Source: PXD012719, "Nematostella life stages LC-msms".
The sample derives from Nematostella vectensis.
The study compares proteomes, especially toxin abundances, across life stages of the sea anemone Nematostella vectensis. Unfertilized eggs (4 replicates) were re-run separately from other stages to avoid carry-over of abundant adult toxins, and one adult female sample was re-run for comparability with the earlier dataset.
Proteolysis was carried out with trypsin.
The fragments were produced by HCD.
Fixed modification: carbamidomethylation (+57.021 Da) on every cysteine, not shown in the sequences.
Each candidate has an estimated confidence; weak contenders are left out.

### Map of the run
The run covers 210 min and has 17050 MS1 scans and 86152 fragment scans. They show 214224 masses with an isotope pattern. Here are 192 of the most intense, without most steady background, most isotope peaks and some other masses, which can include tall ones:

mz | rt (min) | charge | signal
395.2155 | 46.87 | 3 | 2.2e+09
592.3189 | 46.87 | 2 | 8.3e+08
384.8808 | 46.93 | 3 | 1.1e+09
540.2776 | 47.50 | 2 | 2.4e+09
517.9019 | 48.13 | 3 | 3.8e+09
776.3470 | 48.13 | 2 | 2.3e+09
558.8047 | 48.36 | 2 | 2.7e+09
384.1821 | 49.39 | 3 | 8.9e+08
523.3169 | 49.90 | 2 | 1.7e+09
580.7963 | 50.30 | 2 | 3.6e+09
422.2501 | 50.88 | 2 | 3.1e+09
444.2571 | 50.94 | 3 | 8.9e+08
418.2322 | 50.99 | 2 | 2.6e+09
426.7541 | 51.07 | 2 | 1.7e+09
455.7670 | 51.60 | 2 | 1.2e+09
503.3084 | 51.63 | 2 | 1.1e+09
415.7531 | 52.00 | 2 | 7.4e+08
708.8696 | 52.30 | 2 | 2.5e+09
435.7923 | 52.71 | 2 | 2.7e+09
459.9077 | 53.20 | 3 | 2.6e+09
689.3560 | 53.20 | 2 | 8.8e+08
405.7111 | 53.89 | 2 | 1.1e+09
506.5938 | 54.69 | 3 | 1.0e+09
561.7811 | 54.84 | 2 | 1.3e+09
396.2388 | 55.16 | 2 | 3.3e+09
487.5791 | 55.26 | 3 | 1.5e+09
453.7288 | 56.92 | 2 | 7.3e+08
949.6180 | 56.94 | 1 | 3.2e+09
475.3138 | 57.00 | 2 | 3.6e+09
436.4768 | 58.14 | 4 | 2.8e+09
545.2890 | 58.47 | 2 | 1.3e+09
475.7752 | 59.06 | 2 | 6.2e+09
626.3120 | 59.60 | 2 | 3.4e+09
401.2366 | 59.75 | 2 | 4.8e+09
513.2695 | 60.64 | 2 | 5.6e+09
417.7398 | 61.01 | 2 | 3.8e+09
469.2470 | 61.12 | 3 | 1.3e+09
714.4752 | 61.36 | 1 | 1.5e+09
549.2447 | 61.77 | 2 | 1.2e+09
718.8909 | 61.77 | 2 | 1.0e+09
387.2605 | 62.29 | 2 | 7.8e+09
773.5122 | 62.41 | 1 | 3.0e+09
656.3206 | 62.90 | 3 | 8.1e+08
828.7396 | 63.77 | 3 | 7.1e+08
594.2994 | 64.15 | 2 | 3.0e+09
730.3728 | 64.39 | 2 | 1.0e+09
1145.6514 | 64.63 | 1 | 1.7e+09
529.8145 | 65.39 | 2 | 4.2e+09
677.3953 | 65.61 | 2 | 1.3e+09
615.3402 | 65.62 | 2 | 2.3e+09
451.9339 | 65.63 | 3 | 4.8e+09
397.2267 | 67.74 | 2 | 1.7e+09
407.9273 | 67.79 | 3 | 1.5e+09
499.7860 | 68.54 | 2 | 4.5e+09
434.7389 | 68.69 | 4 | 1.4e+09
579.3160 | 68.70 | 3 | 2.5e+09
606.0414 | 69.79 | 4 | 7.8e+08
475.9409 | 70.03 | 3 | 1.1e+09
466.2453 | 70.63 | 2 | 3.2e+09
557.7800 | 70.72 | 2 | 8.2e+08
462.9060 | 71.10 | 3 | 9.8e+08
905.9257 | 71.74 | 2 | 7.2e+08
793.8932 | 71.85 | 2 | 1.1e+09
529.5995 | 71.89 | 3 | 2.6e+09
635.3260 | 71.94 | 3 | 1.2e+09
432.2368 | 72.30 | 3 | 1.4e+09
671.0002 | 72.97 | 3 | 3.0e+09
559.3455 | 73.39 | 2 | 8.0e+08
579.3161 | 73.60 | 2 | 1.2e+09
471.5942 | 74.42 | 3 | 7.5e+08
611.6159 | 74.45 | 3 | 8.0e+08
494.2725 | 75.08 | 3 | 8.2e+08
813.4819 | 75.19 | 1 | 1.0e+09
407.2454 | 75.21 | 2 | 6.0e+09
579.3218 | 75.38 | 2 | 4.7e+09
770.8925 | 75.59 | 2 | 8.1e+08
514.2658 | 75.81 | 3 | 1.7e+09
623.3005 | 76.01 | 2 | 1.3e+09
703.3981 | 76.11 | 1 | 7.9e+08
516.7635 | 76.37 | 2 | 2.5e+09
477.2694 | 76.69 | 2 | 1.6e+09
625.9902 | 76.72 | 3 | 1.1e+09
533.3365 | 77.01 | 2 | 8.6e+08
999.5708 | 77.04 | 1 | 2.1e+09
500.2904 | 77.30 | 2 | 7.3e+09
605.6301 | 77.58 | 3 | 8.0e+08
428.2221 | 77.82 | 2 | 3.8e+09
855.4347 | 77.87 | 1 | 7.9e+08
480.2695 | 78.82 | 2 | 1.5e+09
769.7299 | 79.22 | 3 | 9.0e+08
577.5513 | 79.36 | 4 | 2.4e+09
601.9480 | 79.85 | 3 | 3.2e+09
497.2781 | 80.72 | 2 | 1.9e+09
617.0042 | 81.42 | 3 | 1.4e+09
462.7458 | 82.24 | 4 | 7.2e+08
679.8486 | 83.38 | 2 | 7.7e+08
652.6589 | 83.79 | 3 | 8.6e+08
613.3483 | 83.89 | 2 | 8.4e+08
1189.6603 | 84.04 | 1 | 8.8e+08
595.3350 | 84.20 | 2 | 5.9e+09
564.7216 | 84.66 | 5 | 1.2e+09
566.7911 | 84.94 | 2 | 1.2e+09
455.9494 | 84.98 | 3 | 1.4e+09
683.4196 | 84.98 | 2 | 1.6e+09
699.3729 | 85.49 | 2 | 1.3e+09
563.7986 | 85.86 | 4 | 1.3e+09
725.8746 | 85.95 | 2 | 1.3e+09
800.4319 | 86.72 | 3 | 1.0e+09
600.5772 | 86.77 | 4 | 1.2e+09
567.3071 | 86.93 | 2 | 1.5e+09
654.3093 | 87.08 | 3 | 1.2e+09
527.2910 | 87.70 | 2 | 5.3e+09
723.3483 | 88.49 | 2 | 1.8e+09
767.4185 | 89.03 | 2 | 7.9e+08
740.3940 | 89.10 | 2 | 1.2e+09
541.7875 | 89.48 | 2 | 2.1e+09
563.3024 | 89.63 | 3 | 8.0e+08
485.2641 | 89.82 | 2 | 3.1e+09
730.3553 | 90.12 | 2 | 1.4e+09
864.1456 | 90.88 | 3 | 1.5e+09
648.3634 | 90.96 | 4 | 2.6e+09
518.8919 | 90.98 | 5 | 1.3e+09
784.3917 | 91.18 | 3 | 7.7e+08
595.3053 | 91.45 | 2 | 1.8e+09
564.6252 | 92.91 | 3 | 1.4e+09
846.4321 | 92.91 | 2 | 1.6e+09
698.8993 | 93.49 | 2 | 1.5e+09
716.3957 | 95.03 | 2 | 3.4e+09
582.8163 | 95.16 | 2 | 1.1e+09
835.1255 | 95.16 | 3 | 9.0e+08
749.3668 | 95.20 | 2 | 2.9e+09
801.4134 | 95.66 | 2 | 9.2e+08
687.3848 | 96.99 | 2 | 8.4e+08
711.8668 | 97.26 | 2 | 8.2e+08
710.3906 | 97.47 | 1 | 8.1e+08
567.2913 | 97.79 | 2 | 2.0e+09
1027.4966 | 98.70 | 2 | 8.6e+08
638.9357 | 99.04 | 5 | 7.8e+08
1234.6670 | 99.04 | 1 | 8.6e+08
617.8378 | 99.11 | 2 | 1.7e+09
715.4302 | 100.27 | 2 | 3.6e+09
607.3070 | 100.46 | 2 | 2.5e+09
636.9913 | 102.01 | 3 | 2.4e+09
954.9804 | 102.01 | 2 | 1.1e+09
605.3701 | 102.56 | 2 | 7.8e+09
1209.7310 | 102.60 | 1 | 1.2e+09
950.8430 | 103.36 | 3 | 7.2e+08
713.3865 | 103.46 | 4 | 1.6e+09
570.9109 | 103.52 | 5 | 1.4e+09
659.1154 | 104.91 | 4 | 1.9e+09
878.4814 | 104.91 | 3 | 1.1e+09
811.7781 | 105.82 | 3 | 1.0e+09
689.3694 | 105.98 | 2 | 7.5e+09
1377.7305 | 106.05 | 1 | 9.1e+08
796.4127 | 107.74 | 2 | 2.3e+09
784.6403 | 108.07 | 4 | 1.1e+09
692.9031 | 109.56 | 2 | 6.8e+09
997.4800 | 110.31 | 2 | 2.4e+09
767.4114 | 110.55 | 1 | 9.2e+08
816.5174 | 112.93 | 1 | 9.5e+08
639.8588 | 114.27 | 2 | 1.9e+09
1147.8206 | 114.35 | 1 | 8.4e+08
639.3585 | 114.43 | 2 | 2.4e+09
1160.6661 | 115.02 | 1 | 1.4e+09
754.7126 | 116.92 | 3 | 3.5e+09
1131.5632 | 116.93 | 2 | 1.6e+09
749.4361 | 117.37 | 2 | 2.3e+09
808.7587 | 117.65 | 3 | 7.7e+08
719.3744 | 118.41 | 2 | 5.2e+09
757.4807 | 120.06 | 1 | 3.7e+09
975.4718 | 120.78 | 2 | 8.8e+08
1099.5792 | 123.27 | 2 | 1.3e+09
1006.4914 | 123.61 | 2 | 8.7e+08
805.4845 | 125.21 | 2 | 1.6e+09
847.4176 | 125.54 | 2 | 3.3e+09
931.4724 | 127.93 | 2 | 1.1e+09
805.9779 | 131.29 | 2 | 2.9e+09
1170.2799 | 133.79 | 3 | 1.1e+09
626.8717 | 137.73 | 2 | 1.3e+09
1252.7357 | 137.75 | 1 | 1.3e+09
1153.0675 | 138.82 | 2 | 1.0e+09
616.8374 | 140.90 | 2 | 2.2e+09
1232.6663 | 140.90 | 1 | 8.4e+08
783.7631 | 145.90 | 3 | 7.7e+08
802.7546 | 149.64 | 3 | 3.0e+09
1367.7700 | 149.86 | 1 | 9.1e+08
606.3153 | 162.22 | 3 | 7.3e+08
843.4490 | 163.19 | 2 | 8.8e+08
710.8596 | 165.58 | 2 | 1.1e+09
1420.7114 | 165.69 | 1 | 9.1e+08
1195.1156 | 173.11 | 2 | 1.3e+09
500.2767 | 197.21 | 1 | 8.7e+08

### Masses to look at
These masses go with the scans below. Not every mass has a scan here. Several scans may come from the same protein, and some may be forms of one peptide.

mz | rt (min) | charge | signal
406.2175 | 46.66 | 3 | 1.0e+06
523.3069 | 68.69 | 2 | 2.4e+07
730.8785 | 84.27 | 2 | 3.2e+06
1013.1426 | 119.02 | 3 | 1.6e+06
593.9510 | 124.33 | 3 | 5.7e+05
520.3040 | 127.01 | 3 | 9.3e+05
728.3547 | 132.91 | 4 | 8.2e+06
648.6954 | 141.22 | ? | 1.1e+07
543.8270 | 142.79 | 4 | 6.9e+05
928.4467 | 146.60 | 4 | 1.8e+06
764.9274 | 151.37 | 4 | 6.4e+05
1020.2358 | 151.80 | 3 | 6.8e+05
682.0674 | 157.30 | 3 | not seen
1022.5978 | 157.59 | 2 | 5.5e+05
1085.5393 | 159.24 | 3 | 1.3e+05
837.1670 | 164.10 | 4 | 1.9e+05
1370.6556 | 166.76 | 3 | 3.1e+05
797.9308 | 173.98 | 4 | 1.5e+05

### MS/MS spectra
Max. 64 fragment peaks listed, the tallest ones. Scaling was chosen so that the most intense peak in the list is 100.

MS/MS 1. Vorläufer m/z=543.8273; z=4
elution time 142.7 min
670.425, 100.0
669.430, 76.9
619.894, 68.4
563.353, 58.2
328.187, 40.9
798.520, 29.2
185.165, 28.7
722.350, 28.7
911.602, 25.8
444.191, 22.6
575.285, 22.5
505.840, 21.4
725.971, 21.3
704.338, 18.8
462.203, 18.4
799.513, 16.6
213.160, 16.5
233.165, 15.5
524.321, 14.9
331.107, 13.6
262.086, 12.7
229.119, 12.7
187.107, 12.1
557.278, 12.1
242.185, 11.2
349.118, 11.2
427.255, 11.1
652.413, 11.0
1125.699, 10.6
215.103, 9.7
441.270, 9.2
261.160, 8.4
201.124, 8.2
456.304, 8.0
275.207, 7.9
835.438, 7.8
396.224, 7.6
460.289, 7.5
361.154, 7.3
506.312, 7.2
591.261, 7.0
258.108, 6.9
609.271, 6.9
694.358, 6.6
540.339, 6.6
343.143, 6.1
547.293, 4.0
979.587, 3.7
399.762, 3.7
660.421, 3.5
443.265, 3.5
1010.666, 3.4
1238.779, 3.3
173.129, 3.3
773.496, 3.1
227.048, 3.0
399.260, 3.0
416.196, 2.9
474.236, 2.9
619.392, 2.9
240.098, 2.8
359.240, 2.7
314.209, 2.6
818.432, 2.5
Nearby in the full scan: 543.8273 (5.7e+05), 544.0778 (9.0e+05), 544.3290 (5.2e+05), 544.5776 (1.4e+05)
Top hit: TCSLIFIVLDVLKPLGQKK
Match confidence: 99%
Source protein: Developmentally-regulated GTP-binding protein 1 (NEMVEDRAFT_v1g208563, A7S8U7)
Peak annotations:
- 173.129: internal SL-CO
- 185.165: internal IV-CO
- 187.107: internal DV-CO
- 201.124: internal SL
- 213.160: internal IV
- 215.103: internal DV
- 229.119: internal LD
- 233.165: internal IF-CO
- 242.185: internal LK
- 261.160: internal IF
- 262.086: b2+
- 275.207: y2+
- 314.209: internal SLI
- 328.187: internal VLD
- 331.107: b3-H2O+
- 343.143: internal CSL-H2O
- 349.118: b3+
- 361.154: internal CSL
- 396.224: internal PLGQ
- 399.762: y7++
- 427.255: internal VLDV
- 441.270: internal IVLD
- 443.265: y4-NH3+
- 444.191: b4-H2O+
- 456.304: y8++
- 460.289: y4+
- 462.203: b4+
- 474.236: internal CSLI
- 505.840: y9++
- 524.321: internal PLGQK
- 547.293: a5+
- 557.278: b5-H2O+
- 563.353: y10++
- 575.285: b5+
- 619.894: y11++
- 660.421: y12-H2O++
- 669.430: y12++
- 670.425: y6+
- 694.358: a6+
- 704.338: b6-H2O+
- 722.350: b6+
- 725.971: y13++
- 798.520: y7+
- 799.513: y14++
- 835.438: b7+
- 911.602: y8+
- 1010.666: y9+
- 1125.699: y10+
- 1238.779: y11+

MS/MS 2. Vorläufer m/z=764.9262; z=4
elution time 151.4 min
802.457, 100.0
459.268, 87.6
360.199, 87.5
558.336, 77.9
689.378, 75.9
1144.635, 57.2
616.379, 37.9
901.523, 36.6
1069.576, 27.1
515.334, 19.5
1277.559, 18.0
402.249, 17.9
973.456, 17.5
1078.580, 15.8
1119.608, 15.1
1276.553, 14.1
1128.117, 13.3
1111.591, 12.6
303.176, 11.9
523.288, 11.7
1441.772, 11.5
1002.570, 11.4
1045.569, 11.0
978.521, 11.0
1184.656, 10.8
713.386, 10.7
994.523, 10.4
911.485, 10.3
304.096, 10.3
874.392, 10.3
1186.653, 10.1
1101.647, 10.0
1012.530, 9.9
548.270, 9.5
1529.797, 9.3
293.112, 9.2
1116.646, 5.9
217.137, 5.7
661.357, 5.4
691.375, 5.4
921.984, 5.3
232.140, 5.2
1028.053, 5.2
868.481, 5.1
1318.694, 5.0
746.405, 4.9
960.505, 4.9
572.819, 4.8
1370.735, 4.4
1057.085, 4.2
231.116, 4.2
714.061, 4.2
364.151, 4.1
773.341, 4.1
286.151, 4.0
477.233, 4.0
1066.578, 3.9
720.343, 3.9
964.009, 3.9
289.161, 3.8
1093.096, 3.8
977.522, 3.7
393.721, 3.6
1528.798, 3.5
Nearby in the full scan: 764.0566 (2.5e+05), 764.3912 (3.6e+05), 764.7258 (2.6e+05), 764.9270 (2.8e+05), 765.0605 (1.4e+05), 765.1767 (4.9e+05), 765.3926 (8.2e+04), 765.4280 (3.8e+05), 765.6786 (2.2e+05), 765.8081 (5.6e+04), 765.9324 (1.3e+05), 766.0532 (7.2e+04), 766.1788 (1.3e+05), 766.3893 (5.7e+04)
Top hit: AIYEALIDRVPEASKDAIVTVIMVVGAGR
Match confidence: 99%
Source protein: Protein arginine N-methyltransferase (NEMVEDRAFT_v1g166119, A7S3Y9)
Peak annotations:
- 231.116: internal MV
- 232.140: y2+
- 286.151: y3-NH3+
- 293.112: internal YE
- 303.176: y3+
- 360.199: y4+
- 364.151: internal YEA
- 459.268: y5+
- 477.233: b4+
- 523.288: b9++
- 548.270: b5+
- 558.336: y6+
- 572.819: b10++
- 661.357: b6+
- 689.378: y7+
- 802.457: y8+
- 901.523: y9+
- 921.984: b17++
- 978.521: b18++
- 1002.570: y10+
- 1028.053: b19++
- 1045.569: b9+
- 1069.576: b20-H2O++
- 1078.580: b20++
- 1101.647: y11+
- 1116.646: a10+
- 1119.608: b21-NH3++
- 1128.117: b21++
- 1144.635: b10+
- 1184.656: b22++
- 1370.735: b12+
- 1441.772: b13+
- 1528.798: b14+

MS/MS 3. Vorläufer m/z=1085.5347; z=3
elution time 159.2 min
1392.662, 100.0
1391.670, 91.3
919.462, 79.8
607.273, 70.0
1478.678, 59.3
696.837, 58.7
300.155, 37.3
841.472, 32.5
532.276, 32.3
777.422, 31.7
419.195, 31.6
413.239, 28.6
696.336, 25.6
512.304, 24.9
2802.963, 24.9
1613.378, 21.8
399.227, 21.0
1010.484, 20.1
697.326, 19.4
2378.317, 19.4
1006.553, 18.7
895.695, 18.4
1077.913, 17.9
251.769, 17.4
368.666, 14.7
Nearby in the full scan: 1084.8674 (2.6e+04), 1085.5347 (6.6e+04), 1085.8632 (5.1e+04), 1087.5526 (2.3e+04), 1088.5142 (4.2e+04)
Top hit: ADILVSELLGSFGDNELSPECLDGAQNFLK via the M+3 peak
Match confidence: 60%
Source protein: Protein arginine N-methyltransferase (NEMVEDRAFT_v1g166119, A7S3Y9), if the peptide is right
Peak annotations:
- 300.155: b3+
- 413.239: b4+
- 512.304: b5+
- 696.336: y12++
- 696.837: y12++ 13C
- 777.422: y7+
- 841.472: b8+
- 1391.670: y12+
- 1392.662: y12+ 13C
- 1478.678: y13+

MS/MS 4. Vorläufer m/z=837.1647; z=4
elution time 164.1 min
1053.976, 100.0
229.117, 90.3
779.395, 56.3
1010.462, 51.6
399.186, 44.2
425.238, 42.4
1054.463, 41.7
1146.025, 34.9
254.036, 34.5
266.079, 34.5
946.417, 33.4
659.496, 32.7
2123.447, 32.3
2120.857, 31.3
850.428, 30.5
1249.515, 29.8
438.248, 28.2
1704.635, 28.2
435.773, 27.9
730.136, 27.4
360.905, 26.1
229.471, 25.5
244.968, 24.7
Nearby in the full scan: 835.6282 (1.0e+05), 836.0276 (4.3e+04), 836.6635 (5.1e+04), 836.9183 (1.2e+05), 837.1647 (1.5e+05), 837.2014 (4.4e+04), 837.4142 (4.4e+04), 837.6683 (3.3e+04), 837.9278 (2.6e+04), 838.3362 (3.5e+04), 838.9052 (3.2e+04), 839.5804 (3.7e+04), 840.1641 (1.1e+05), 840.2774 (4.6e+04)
Top hit: DLTSIPDLVVALGSASQSGFDFICAPICHPR via the M+2 peak
Match confidence: 60%
Source protein: Protein arginine N-methyltransferase (NEMVEDRAFT_v1g166119, A7S3Y9), if the peptide is right
Peak annotations:
- 229.117: b2+
- 399.186: b4-H2O+
- 425.238: internal PDLV
- 779.395: y6+
- 850.428: y7+
- 946.417: y16++
- 1010.462: y8+
- 1053.976: y19++
- 1146.025: y21++

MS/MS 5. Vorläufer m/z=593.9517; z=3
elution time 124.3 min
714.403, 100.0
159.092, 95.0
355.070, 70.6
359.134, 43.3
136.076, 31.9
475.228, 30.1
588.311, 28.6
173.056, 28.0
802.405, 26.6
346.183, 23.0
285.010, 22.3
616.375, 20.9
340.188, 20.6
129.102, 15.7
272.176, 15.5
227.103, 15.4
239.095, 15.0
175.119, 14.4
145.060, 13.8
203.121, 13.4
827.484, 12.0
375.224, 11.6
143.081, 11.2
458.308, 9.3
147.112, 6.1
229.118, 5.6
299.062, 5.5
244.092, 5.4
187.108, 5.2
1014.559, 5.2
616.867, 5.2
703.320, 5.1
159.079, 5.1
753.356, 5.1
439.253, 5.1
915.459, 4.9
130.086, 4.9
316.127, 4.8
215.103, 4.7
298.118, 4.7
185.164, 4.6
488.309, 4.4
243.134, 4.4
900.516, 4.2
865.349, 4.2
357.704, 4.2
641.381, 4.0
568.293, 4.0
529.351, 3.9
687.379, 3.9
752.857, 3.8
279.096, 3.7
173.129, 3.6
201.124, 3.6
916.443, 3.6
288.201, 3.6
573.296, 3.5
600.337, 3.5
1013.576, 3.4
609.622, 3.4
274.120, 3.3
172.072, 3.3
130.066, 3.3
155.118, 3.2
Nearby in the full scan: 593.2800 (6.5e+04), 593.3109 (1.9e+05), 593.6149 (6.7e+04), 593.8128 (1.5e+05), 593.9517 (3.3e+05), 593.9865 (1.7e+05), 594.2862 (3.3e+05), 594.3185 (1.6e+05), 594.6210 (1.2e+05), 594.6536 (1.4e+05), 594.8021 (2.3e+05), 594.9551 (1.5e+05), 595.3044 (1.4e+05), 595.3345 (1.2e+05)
Top hit: YDATADDLIDVIEGNR
Match confidence: 99%
Source protein: Developmentally-regulated GTP-binding protein 1 (NEMVEDRAFT_v1g208563, A7S8U7)
Peak annotations:
- 136.076: Y immonium
- 175.119: y1+
- 279.096: b2+
- 346.183: y3+
- 475.228: y4+
- 588.311: y5+
- 687.379: y6+
- 802.405: y7+

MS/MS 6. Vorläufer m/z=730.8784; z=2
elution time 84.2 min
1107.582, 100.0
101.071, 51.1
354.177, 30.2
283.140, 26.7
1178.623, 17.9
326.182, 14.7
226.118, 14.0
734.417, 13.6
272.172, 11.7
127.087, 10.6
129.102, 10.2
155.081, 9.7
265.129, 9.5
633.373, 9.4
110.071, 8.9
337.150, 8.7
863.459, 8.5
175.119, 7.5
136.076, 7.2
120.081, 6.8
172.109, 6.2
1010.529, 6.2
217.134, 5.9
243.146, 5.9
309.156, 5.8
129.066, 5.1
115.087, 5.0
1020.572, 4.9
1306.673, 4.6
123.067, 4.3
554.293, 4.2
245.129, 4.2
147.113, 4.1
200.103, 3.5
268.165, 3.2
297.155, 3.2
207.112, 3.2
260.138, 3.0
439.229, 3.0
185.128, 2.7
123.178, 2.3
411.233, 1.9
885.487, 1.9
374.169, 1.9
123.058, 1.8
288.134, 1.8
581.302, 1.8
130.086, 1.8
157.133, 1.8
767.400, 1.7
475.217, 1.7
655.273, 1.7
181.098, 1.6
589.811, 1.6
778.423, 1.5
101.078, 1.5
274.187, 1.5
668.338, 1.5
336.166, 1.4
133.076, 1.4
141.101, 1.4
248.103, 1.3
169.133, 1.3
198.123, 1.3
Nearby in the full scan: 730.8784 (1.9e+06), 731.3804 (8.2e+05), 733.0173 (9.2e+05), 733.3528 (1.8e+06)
Top hit: GPQAPFETPYVVR
Match confidence: 99%
Source protein: Protein arginine N-methyltransferase (NEMVEDRAFT_v1g166119, A7S3Y9)
Peak annotations:
- 101.071: Q immonium
- 120.081: F immonium
- 127.087: a2+
- 136.076: Y immonium
- 155.081: b2+
- 172.109: internal QA-CO
- 175.119: y1+
- 198.123: internal PQ-CO
- 200.103: internal QA
- 217.134: internal PF-CO
- 226.118: internal PQ
- 245.129: internal PF
- 265.129: b3-H2O+
- 274.187: y2+
- 283.140: b3+
- 297.155: internal PQA
- 326.182: a4+
- 336.166: b4-H2O+
- 337.150: b4-NH3+
- 354.177: b4+
- 374.169: internal PFE
- 475.217: internal PFET
- 554.293: y9++
- 581.302: y10-NH3++
- 589.811: y10++
- 633.373: y5+
- 734.417: y6+
- 863.459: y7+
- 1010.529: y8+
- 1107.582: y9+
- 1178.623: y10+
- 1306.673: y11+

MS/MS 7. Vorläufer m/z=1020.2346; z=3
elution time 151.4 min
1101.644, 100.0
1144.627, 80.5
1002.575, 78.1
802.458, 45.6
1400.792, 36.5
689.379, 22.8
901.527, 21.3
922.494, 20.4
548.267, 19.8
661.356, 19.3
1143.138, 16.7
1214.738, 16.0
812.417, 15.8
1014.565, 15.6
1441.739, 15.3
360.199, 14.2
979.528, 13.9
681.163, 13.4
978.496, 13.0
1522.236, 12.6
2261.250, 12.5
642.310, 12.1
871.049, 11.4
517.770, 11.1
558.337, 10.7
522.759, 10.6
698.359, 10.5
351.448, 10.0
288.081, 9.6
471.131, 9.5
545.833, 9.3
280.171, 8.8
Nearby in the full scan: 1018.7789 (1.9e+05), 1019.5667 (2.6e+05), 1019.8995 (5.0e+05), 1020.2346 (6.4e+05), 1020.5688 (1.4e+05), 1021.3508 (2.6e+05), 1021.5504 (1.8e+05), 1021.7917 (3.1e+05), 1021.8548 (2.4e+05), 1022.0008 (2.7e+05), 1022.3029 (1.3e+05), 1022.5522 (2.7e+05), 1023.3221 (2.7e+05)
Top hit: AIYEALIDRVPEASKDAIVTVIMVVGAGR via the M+2 peak
Match confidence: 90%
Source protein: Protein arginine N-methyltransferase (NEMVEDRAFT_v1g166119, A7S3Y9)
Peak annotations:
- 360.199: y4+
- 548.267: b5+
- 558.337: y6+
- 661.356: b6+
- 689.379: y7+
- 802.458: y8+
- 901.527: y9+
- 1002.575: y10+
- 1101.644: y11+
- 1144.627: b10+
- 1214.738: y12+
- 1400.792: y14+

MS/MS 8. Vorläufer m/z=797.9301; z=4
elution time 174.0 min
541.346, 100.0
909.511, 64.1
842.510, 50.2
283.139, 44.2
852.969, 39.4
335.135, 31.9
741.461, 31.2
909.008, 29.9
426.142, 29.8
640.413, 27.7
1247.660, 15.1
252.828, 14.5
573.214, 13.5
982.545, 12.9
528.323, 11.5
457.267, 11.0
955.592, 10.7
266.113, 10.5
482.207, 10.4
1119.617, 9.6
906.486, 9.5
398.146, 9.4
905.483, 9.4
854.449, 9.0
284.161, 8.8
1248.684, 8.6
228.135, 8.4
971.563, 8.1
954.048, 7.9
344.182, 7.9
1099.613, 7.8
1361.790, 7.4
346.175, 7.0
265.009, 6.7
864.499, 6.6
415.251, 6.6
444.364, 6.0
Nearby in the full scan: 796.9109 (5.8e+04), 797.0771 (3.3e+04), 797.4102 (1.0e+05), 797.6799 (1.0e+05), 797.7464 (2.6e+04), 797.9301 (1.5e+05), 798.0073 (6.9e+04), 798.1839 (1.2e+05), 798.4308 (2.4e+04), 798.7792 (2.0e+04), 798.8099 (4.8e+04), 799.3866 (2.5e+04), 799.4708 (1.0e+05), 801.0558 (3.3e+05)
Top hit: STLLTNLAGVYSEVAAYEFTTLTTVPGVIR via the M+2 peak
Match confidence: 55%
Source protein: Developmentally-regulated GTP-binding protein 1 (NEMVEDRAFT_v1g208563, A7S8U7), if the peptide is right
Peak annotations:
- 228.135: internal AGV
- 284.161: b3-H2O+
- 415.251: b4+
- 541.346: y5+
- 640.413: y6+
- 741.461: y7+
- 842.510: y8+
- 955.592: y9+

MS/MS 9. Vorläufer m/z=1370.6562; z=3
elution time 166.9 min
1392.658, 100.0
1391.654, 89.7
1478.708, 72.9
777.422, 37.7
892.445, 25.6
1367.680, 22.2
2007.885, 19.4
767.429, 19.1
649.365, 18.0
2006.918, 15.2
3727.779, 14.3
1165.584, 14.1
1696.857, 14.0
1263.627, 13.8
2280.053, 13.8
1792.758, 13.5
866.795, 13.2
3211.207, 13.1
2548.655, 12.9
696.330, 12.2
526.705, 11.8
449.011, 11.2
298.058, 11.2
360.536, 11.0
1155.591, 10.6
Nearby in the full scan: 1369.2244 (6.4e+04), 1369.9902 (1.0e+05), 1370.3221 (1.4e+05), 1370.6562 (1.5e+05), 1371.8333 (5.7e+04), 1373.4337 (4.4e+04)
Top hit: EWDAPEKADILVSELLGSFGDNELSPECLDGAQNFLK via the M+3 peak
Match confidence: 65%
Close rivals: EWDAPEKADILVSELLGSFGDN[Deamidated]ELSPECLDGAQNFLK via the M+2 peak [25%]
Either deamidation, or the instrument picked a heavier isotope.
Source protein: Protein arginine N-methyltransferase (NEMVEDRAFT_v1g166119, A7S3Y9)
Peak annotations (best match):
- 649.365: y5+
- 696.330: y12++
- 777.422: y7+
- 892.445: y8+
- 1165.584: y10+
- 1367.680: b12+
- 1391.654: y12+
- 1392.658: y12+ 13C
- 1478.708: y13+
- 1696.857: b15+
- 2006.918: y18+
- 2280.053: y21-H2O+

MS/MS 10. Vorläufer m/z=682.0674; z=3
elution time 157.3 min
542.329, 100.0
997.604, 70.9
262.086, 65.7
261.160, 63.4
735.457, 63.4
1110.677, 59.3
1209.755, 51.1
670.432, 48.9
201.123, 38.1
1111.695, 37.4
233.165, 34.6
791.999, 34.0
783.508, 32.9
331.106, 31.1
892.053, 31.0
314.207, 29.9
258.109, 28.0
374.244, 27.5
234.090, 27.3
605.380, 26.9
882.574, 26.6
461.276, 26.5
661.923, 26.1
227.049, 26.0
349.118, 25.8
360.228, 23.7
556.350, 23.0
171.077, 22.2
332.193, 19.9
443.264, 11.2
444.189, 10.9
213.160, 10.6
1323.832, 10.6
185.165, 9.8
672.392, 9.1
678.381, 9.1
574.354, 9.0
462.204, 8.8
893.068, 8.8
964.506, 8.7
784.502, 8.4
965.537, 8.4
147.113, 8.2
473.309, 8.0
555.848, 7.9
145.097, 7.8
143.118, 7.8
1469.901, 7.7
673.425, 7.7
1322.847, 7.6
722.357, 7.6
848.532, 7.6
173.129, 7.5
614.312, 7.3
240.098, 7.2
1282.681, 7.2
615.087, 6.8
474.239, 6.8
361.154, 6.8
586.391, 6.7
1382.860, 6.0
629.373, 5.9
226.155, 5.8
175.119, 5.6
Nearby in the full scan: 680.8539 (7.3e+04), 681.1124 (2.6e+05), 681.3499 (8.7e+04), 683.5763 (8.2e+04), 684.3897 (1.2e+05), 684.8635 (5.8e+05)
Against scan 1, the neutral mass is about 128.10 Da lighter. The peaks in common include that scan's b2+, b3+, b4+ and b6+. Shifted by that mass: scan 1's y2+ to 147.113 (y1+ here), y4+ to 332.193 (y3+ here), y6+ to 542.329 (y5+ here), y8+ to 783.508 (y7+ here), y9+ to 882.574 (y8+ here).
Top hit: TCSLIFIVLDVLKPLGQK
Match confidence: 99%
Source protein: Developmentally-regulated GTP-binding protein 1 (NEMVEDRAFT_v1g208563, A7S8U7)
Peak annotations:
- 147.113: y1+
- 173.129: internal SL-CO
- 185.165: internal IV-CO
- 201.123: internal SL
- 213.160: internal IV
- 226.155: internal KP
- 233.165: internal IF-CO
- 234.090: a2+
- 261.160: internal IF
- 262.086: b2+
- 314.207: internal SLI
- 331.106: b3-H2O+
- 332.193: y3+
- 349.118: b3+
- 360.228: internal FIV
- 361.154: internal CSL
- 374.244: internal LIF
- 444.189: b4-H2O+
- 461.276: internal SLIF
- 462.204: b4+
- 473.309: internal IFIV
- 474.239: internal CSLI
- 542.329: y5+
- 555.848: y10++
- 605.380: y11++
- 661.923: y12++
- 722.357: b6+
- 735.457: y13++
- 783.508: y7+
- 791.999: y14++
- 882.574: y8+
- 892.053: y16++
- 997.604: y9+
- 1110.677: y10+
- 1209.755: y11+
- 1322.847: y12+
- 1469.901: y13+

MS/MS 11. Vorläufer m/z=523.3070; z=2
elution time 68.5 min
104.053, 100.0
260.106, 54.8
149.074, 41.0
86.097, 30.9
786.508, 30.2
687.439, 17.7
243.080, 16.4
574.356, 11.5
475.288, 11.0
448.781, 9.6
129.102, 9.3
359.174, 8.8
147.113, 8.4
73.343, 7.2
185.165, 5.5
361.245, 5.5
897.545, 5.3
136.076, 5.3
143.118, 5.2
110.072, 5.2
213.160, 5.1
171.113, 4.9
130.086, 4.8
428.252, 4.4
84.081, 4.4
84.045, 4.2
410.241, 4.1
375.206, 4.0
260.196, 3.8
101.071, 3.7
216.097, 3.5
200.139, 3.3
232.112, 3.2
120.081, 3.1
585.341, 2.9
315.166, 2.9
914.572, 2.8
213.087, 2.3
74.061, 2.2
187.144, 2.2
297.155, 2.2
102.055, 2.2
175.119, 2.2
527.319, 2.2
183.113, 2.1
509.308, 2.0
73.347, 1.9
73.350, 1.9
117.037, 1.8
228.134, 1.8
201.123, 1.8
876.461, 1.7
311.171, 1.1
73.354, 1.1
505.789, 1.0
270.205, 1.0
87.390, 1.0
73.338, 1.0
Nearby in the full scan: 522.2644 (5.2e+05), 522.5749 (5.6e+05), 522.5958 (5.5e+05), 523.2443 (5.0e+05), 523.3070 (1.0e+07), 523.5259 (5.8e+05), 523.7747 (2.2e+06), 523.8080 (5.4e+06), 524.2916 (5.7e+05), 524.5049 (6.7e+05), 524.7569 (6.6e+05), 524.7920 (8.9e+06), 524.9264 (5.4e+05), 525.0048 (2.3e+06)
Top hit: LNMLSRRR
Match confidence: 25%
Source protein: ELK (A0A089PG55), if the peptide is right
Peak annotations:
- 86.097: L/I immonium
- 104.053: M immonium
- 175.119: y1+
- 200.139: a2+
- 228.134: b2+
- 359.174: b3+
- 574.356: y4+
- 687.439: y5+

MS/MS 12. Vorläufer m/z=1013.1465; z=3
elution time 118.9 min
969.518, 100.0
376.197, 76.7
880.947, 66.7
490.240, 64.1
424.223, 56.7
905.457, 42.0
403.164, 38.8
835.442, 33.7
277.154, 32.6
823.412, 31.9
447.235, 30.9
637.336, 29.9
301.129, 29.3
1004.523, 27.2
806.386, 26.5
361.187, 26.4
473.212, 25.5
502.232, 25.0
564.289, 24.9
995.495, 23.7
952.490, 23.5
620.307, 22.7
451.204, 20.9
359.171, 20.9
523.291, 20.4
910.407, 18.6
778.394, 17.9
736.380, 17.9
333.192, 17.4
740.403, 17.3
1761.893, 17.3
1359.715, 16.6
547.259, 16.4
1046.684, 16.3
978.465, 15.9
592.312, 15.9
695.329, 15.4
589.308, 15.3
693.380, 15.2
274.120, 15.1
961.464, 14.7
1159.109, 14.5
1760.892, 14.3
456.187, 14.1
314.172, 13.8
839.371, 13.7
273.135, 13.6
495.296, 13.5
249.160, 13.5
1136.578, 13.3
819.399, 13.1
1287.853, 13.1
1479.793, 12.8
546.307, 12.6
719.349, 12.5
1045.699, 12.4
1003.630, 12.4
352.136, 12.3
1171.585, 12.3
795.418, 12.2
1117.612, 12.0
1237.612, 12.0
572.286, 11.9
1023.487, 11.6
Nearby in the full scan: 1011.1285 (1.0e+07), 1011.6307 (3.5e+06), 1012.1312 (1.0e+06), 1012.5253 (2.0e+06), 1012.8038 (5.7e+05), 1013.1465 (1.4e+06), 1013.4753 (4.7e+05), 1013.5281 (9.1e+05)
Top hit: not identified

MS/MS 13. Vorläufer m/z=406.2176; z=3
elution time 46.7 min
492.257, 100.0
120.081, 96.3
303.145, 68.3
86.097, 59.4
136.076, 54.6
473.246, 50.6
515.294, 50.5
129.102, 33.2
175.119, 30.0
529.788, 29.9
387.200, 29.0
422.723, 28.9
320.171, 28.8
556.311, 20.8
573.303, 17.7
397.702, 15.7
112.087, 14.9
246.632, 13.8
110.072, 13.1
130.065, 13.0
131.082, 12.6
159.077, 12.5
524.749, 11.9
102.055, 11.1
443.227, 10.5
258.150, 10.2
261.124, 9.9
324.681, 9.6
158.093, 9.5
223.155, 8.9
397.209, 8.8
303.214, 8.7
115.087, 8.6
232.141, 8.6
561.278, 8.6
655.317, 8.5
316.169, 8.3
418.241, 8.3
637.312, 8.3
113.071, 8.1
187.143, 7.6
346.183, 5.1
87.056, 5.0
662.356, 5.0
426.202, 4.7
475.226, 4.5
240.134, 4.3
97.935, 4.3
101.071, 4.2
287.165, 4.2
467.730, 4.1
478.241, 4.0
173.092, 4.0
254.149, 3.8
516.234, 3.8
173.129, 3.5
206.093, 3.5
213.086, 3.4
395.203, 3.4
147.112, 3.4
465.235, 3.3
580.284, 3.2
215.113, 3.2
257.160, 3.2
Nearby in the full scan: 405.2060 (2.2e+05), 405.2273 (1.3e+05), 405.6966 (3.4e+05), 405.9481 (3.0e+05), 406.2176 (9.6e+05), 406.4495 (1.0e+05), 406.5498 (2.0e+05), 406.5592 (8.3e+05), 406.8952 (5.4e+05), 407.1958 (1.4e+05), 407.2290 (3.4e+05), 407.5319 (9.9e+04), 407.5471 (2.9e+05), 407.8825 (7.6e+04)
Top hit: ASLTAAENAGRR
Match confidence: 99%
Source protein: Protein arginine N-methyltransferase (NEMVEDRAFT_v1g166119, A7S3Y9)
Peak annotations:
- 86.097: L/I immonium
- 87.056: N immonium
- 102.055: E immonium
- 112.087: R-NH3 immonium
- 131.082: a2+
- 158.093: y1-NH3+
- 159.077: b2+
- 175.119: y1+
- 254.149: b3-H2O+
- 287.165: y5++
- 387.200: y7++
- 422.723: y8++
- 473.246: y9++
- 529.788: y10++
- 573.303: y11++

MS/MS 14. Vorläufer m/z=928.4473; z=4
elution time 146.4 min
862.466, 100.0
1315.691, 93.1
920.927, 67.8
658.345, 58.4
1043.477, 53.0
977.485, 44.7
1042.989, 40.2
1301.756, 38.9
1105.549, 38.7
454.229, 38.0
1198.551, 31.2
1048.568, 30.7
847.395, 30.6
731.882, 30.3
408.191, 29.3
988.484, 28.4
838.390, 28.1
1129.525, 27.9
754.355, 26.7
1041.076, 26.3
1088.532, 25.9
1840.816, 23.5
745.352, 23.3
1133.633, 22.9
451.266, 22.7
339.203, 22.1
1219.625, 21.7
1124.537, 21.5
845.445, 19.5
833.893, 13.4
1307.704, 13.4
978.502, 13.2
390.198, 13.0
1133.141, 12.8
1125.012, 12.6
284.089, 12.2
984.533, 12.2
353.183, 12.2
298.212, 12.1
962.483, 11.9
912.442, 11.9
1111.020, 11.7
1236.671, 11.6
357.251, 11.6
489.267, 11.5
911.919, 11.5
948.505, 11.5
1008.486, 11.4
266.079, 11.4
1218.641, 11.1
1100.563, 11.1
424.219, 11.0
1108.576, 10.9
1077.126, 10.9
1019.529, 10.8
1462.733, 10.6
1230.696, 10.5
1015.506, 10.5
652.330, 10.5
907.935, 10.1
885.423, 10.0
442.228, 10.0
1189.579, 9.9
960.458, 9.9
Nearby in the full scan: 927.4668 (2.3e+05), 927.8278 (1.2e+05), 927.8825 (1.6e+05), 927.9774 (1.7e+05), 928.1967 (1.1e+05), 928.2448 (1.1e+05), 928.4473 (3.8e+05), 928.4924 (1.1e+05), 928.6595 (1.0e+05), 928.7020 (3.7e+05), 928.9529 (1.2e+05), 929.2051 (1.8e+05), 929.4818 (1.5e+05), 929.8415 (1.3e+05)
Top hit: ISIHPDTHSPGMFSWFPFYFPIQDPLYVEGGK via the M+1 peak
Match confidence: 90%
Source protein: Protein arginine N-methyltransferase (NEMVEDRAFT_v1g166119, A7S3Y9)
Peak annotations:
- 339.203: internal PIQ
- 390.198: y4+
- 408.191: internal PFY
- 442.228: b8-H2O++
- 451.266: b4+
- 454.229: internal PIQD
- 489.267: y5+
- 652.330: y6+
- 658.345: y12++
- 731.882: y13++
- 745.352: b14-H2O++
- 754.355: b14++
- 838.390: b15-H2O++
- 845.445: y8-NH3+
- 847.395: b15++
- 862.466: y8+
- 911.919: b16-H2O++
- 920.927: b16++
- 960.458: y9-NH3+
- 977.485: y9+
- 988.484: b9+
- 1042.989: b18++
- 1088.532: y10-NH3+
- 1105.549: y10+
- 1218.641: y11+
- 1315.691: y12+

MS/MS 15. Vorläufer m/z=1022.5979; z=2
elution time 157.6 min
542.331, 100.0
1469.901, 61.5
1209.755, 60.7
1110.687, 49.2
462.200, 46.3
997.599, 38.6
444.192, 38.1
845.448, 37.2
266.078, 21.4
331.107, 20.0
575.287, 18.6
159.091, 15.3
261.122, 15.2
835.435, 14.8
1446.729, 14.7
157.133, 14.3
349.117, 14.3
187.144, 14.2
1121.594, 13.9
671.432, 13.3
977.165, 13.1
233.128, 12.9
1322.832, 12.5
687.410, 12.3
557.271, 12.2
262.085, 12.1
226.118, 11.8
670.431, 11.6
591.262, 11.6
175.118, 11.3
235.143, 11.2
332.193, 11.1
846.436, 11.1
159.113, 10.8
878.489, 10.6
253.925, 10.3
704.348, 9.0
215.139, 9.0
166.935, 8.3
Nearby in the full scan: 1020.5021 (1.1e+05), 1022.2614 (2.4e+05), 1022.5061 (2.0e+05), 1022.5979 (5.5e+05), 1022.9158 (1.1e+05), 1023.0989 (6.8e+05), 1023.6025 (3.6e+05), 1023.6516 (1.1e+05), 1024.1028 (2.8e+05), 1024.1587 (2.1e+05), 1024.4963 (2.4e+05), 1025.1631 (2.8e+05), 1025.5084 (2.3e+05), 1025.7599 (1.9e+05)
Same neutral mass as scan 10, at another charge and at about the same time. Recurring here: that scan's b4+, y3+, y5+, y9+, y10+, y11+, y12+ and y13+.
Top hit: TCSLIFIVLDVLKPLGQK
Match confidence: 99%
Source protein: Developmentally-regulated GTP-binding protein 1 (NEMVEDRAFT_v1g208563, A7S8U7)
Peak annotations:
- 262.085: b2+
- 331.107: b3-H2O+
- 332.193: y3+
- 349.117: b3+
- 444.192: b4-H2O+
- 462.200: b4+
- 542.331: y5+
- 557.271: b5-H2O+
- 575.287: b5+
- 670.431: y6+
- 704.348: b6-H2O+
- 835.435: b7+
- 997.599: y9+
- 1110.687: y10+
- 1209.755: y11+
- 1322.832: y12+
- 1469.901: y13+

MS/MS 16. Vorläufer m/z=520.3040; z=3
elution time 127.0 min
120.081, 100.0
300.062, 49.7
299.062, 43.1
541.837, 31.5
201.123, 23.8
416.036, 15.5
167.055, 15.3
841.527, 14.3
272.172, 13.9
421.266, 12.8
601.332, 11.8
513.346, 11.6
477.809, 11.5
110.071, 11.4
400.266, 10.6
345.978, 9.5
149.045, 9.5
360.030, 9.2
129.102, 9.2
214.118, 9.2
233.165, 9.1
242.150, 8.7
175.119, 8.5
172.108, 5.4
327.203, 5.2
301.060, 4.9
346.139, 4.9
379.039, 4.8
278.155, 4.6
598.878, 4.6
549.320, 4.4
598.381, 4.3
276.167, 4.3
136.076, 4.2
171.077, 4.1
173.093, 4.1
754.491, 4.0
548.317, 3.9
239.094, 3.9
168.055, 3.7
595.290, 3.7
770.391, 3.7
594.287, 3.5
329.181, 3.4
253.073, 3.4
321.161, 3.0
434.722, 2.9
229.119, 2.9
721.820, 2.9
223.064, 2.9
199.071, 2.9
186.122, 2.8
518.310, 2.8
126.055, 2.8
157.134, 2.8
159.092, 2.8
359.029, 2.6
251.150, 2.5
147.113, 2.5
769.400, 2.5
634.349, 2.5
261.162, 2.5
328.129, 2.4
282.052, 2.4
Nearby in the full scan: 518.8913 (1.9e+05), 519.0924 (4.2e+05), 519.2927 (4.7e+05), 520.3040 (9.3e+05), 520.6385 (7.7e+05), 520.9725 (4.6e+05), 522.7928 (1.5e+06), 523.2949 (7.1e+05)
Top hit: ESFIGAISQLLKPR
Match confidence: 99%
Source protein: Ubiquinone biosynthesis O-methyltransferase, mitochondrial (NEMVEDRAFT_v1g205894, A7S2R8)
Peak annotations:
- 120.081: F immonium
- 175.119: y1+
- 199.071: b2-H2O+
- 242.150: internal IGA
- 272.172: y2+
- 329.181: internal ISQ
- 346.139: b3-H2O+
- 400.266: y3+
- 421.266: y7++
- 477.809: y8++
- 513.346: y4+
- 541.837: y10++
- 598.381: y11++
- 598.878: y11++ 13C
- 754.491: y6+
- 841.527: y7+

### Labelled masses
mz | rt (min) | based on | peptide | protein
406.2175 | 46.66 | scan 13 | ASLTAAENAGRR | Protein arginine N-methyltransferase (A7S3Y9)
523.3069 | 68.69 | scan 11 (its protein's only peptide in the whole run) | LNMLSRRR (only a guess) | ELK (A0A089PG55), if the peptide is right (rests on one peptide)
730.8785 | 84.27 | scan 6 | GPQAPFETPYVVR | Protein arginine N-methyltransferase (A7S3Y9)
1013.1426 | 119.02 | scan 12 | unassigned | -
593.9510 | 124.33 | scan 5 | YDATADDLIDVIEGNR | Developmentally-regulated GTP-binding protein 1 (A7S8U7)
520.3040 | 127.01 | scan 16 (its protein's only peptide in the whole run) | ESFIGAISQLLKPR | Ubiquinone biosynthesis O-methyltransferase, mitochondrial (A7S2R8) (rests on one peptide)
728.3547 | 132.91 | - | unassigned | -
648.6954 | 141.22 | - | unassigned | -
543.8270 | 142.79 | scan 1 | TCSLIFIVLDVLKPLGQKK | Developmentally-regulated GTP-binding protein 1 (A7S8U7)
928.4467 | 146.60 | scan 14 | ISIHPDTHSPGMFSWFPFYFPIQDPLYVEGGK via the M+1 peak | Protein arginine N-methyltransferase (A7S3Y9)
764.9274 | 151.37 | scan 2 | AIYEALIDRVPEASKDAIVTVIMVVGAGR | Protein arginine N-methyltransferase (A7S3Y9)
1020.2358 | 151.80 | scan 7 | AIYEALIDRVPEASKDAIVTVIMVVGAGR via the M+2 peak | Protein arginine N-methyltransferase (A7S3Y9)
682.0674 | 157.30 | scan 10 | TCSLIFIVLDVLKPLGQK | Developmentally-regulated GTP-binding protein 1 (A7S8U7)
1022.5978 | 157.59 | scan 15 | TCSLIFIVLDVLKPLGQK | Developmentally-regulated GTP-binding protein 1 (A7S8U7)
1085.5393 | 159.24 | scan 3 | ADILVSELLGSFGDNELSPECLDGAQNFLK via the M+3 peak (uncertain) | Protein arginine N-methyltransferase (A7S3Y9), if the peptide is right
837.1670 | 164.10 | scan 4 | DLTSIPDLVVALGSASQSGFDFICAPICHPR via the M+2 peak (uncertain) | Protein arginine N-methyltransferase (A7S3Y9), if the peptide is right
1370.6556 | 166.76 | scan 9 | EWDAPEKADILVSELLGSFGDNELSPECLDGAQNFLK via the M+3 peak (uncertain) | Protein arginine N-methyltransferase (A7S3Y9)
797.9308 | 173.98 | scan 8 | STLLTNLAGVYSEVAAYEFTTLTTVPGVIR via the M+2 peak (uncertain) | Developmentally-regulated GTP-binding protein 1 (A7S8U7), if the peptide is right

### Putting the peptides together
- Scans 1, 5, 10 and 15: 3 peptides of Developmentally-regulated GTP-binding protein 1 (NEMVEDRAFT_v1g208563, A7S8U7). These scans cover residues 139-157 and 221-236 of its 365 residues. Scan 8 may belong here too.
- Scans 2, 6, 7, 9, 13 and 14: 5 peptides of Protein arginine N-methyltransferase (NEMVEDRAFT_v1g166119, A7S3Y9). These scans cover residues 278-306, 312-323, 360-396, 432-444 and 503-534 of its 575 residues. Scans 3 and 4 may belong here too.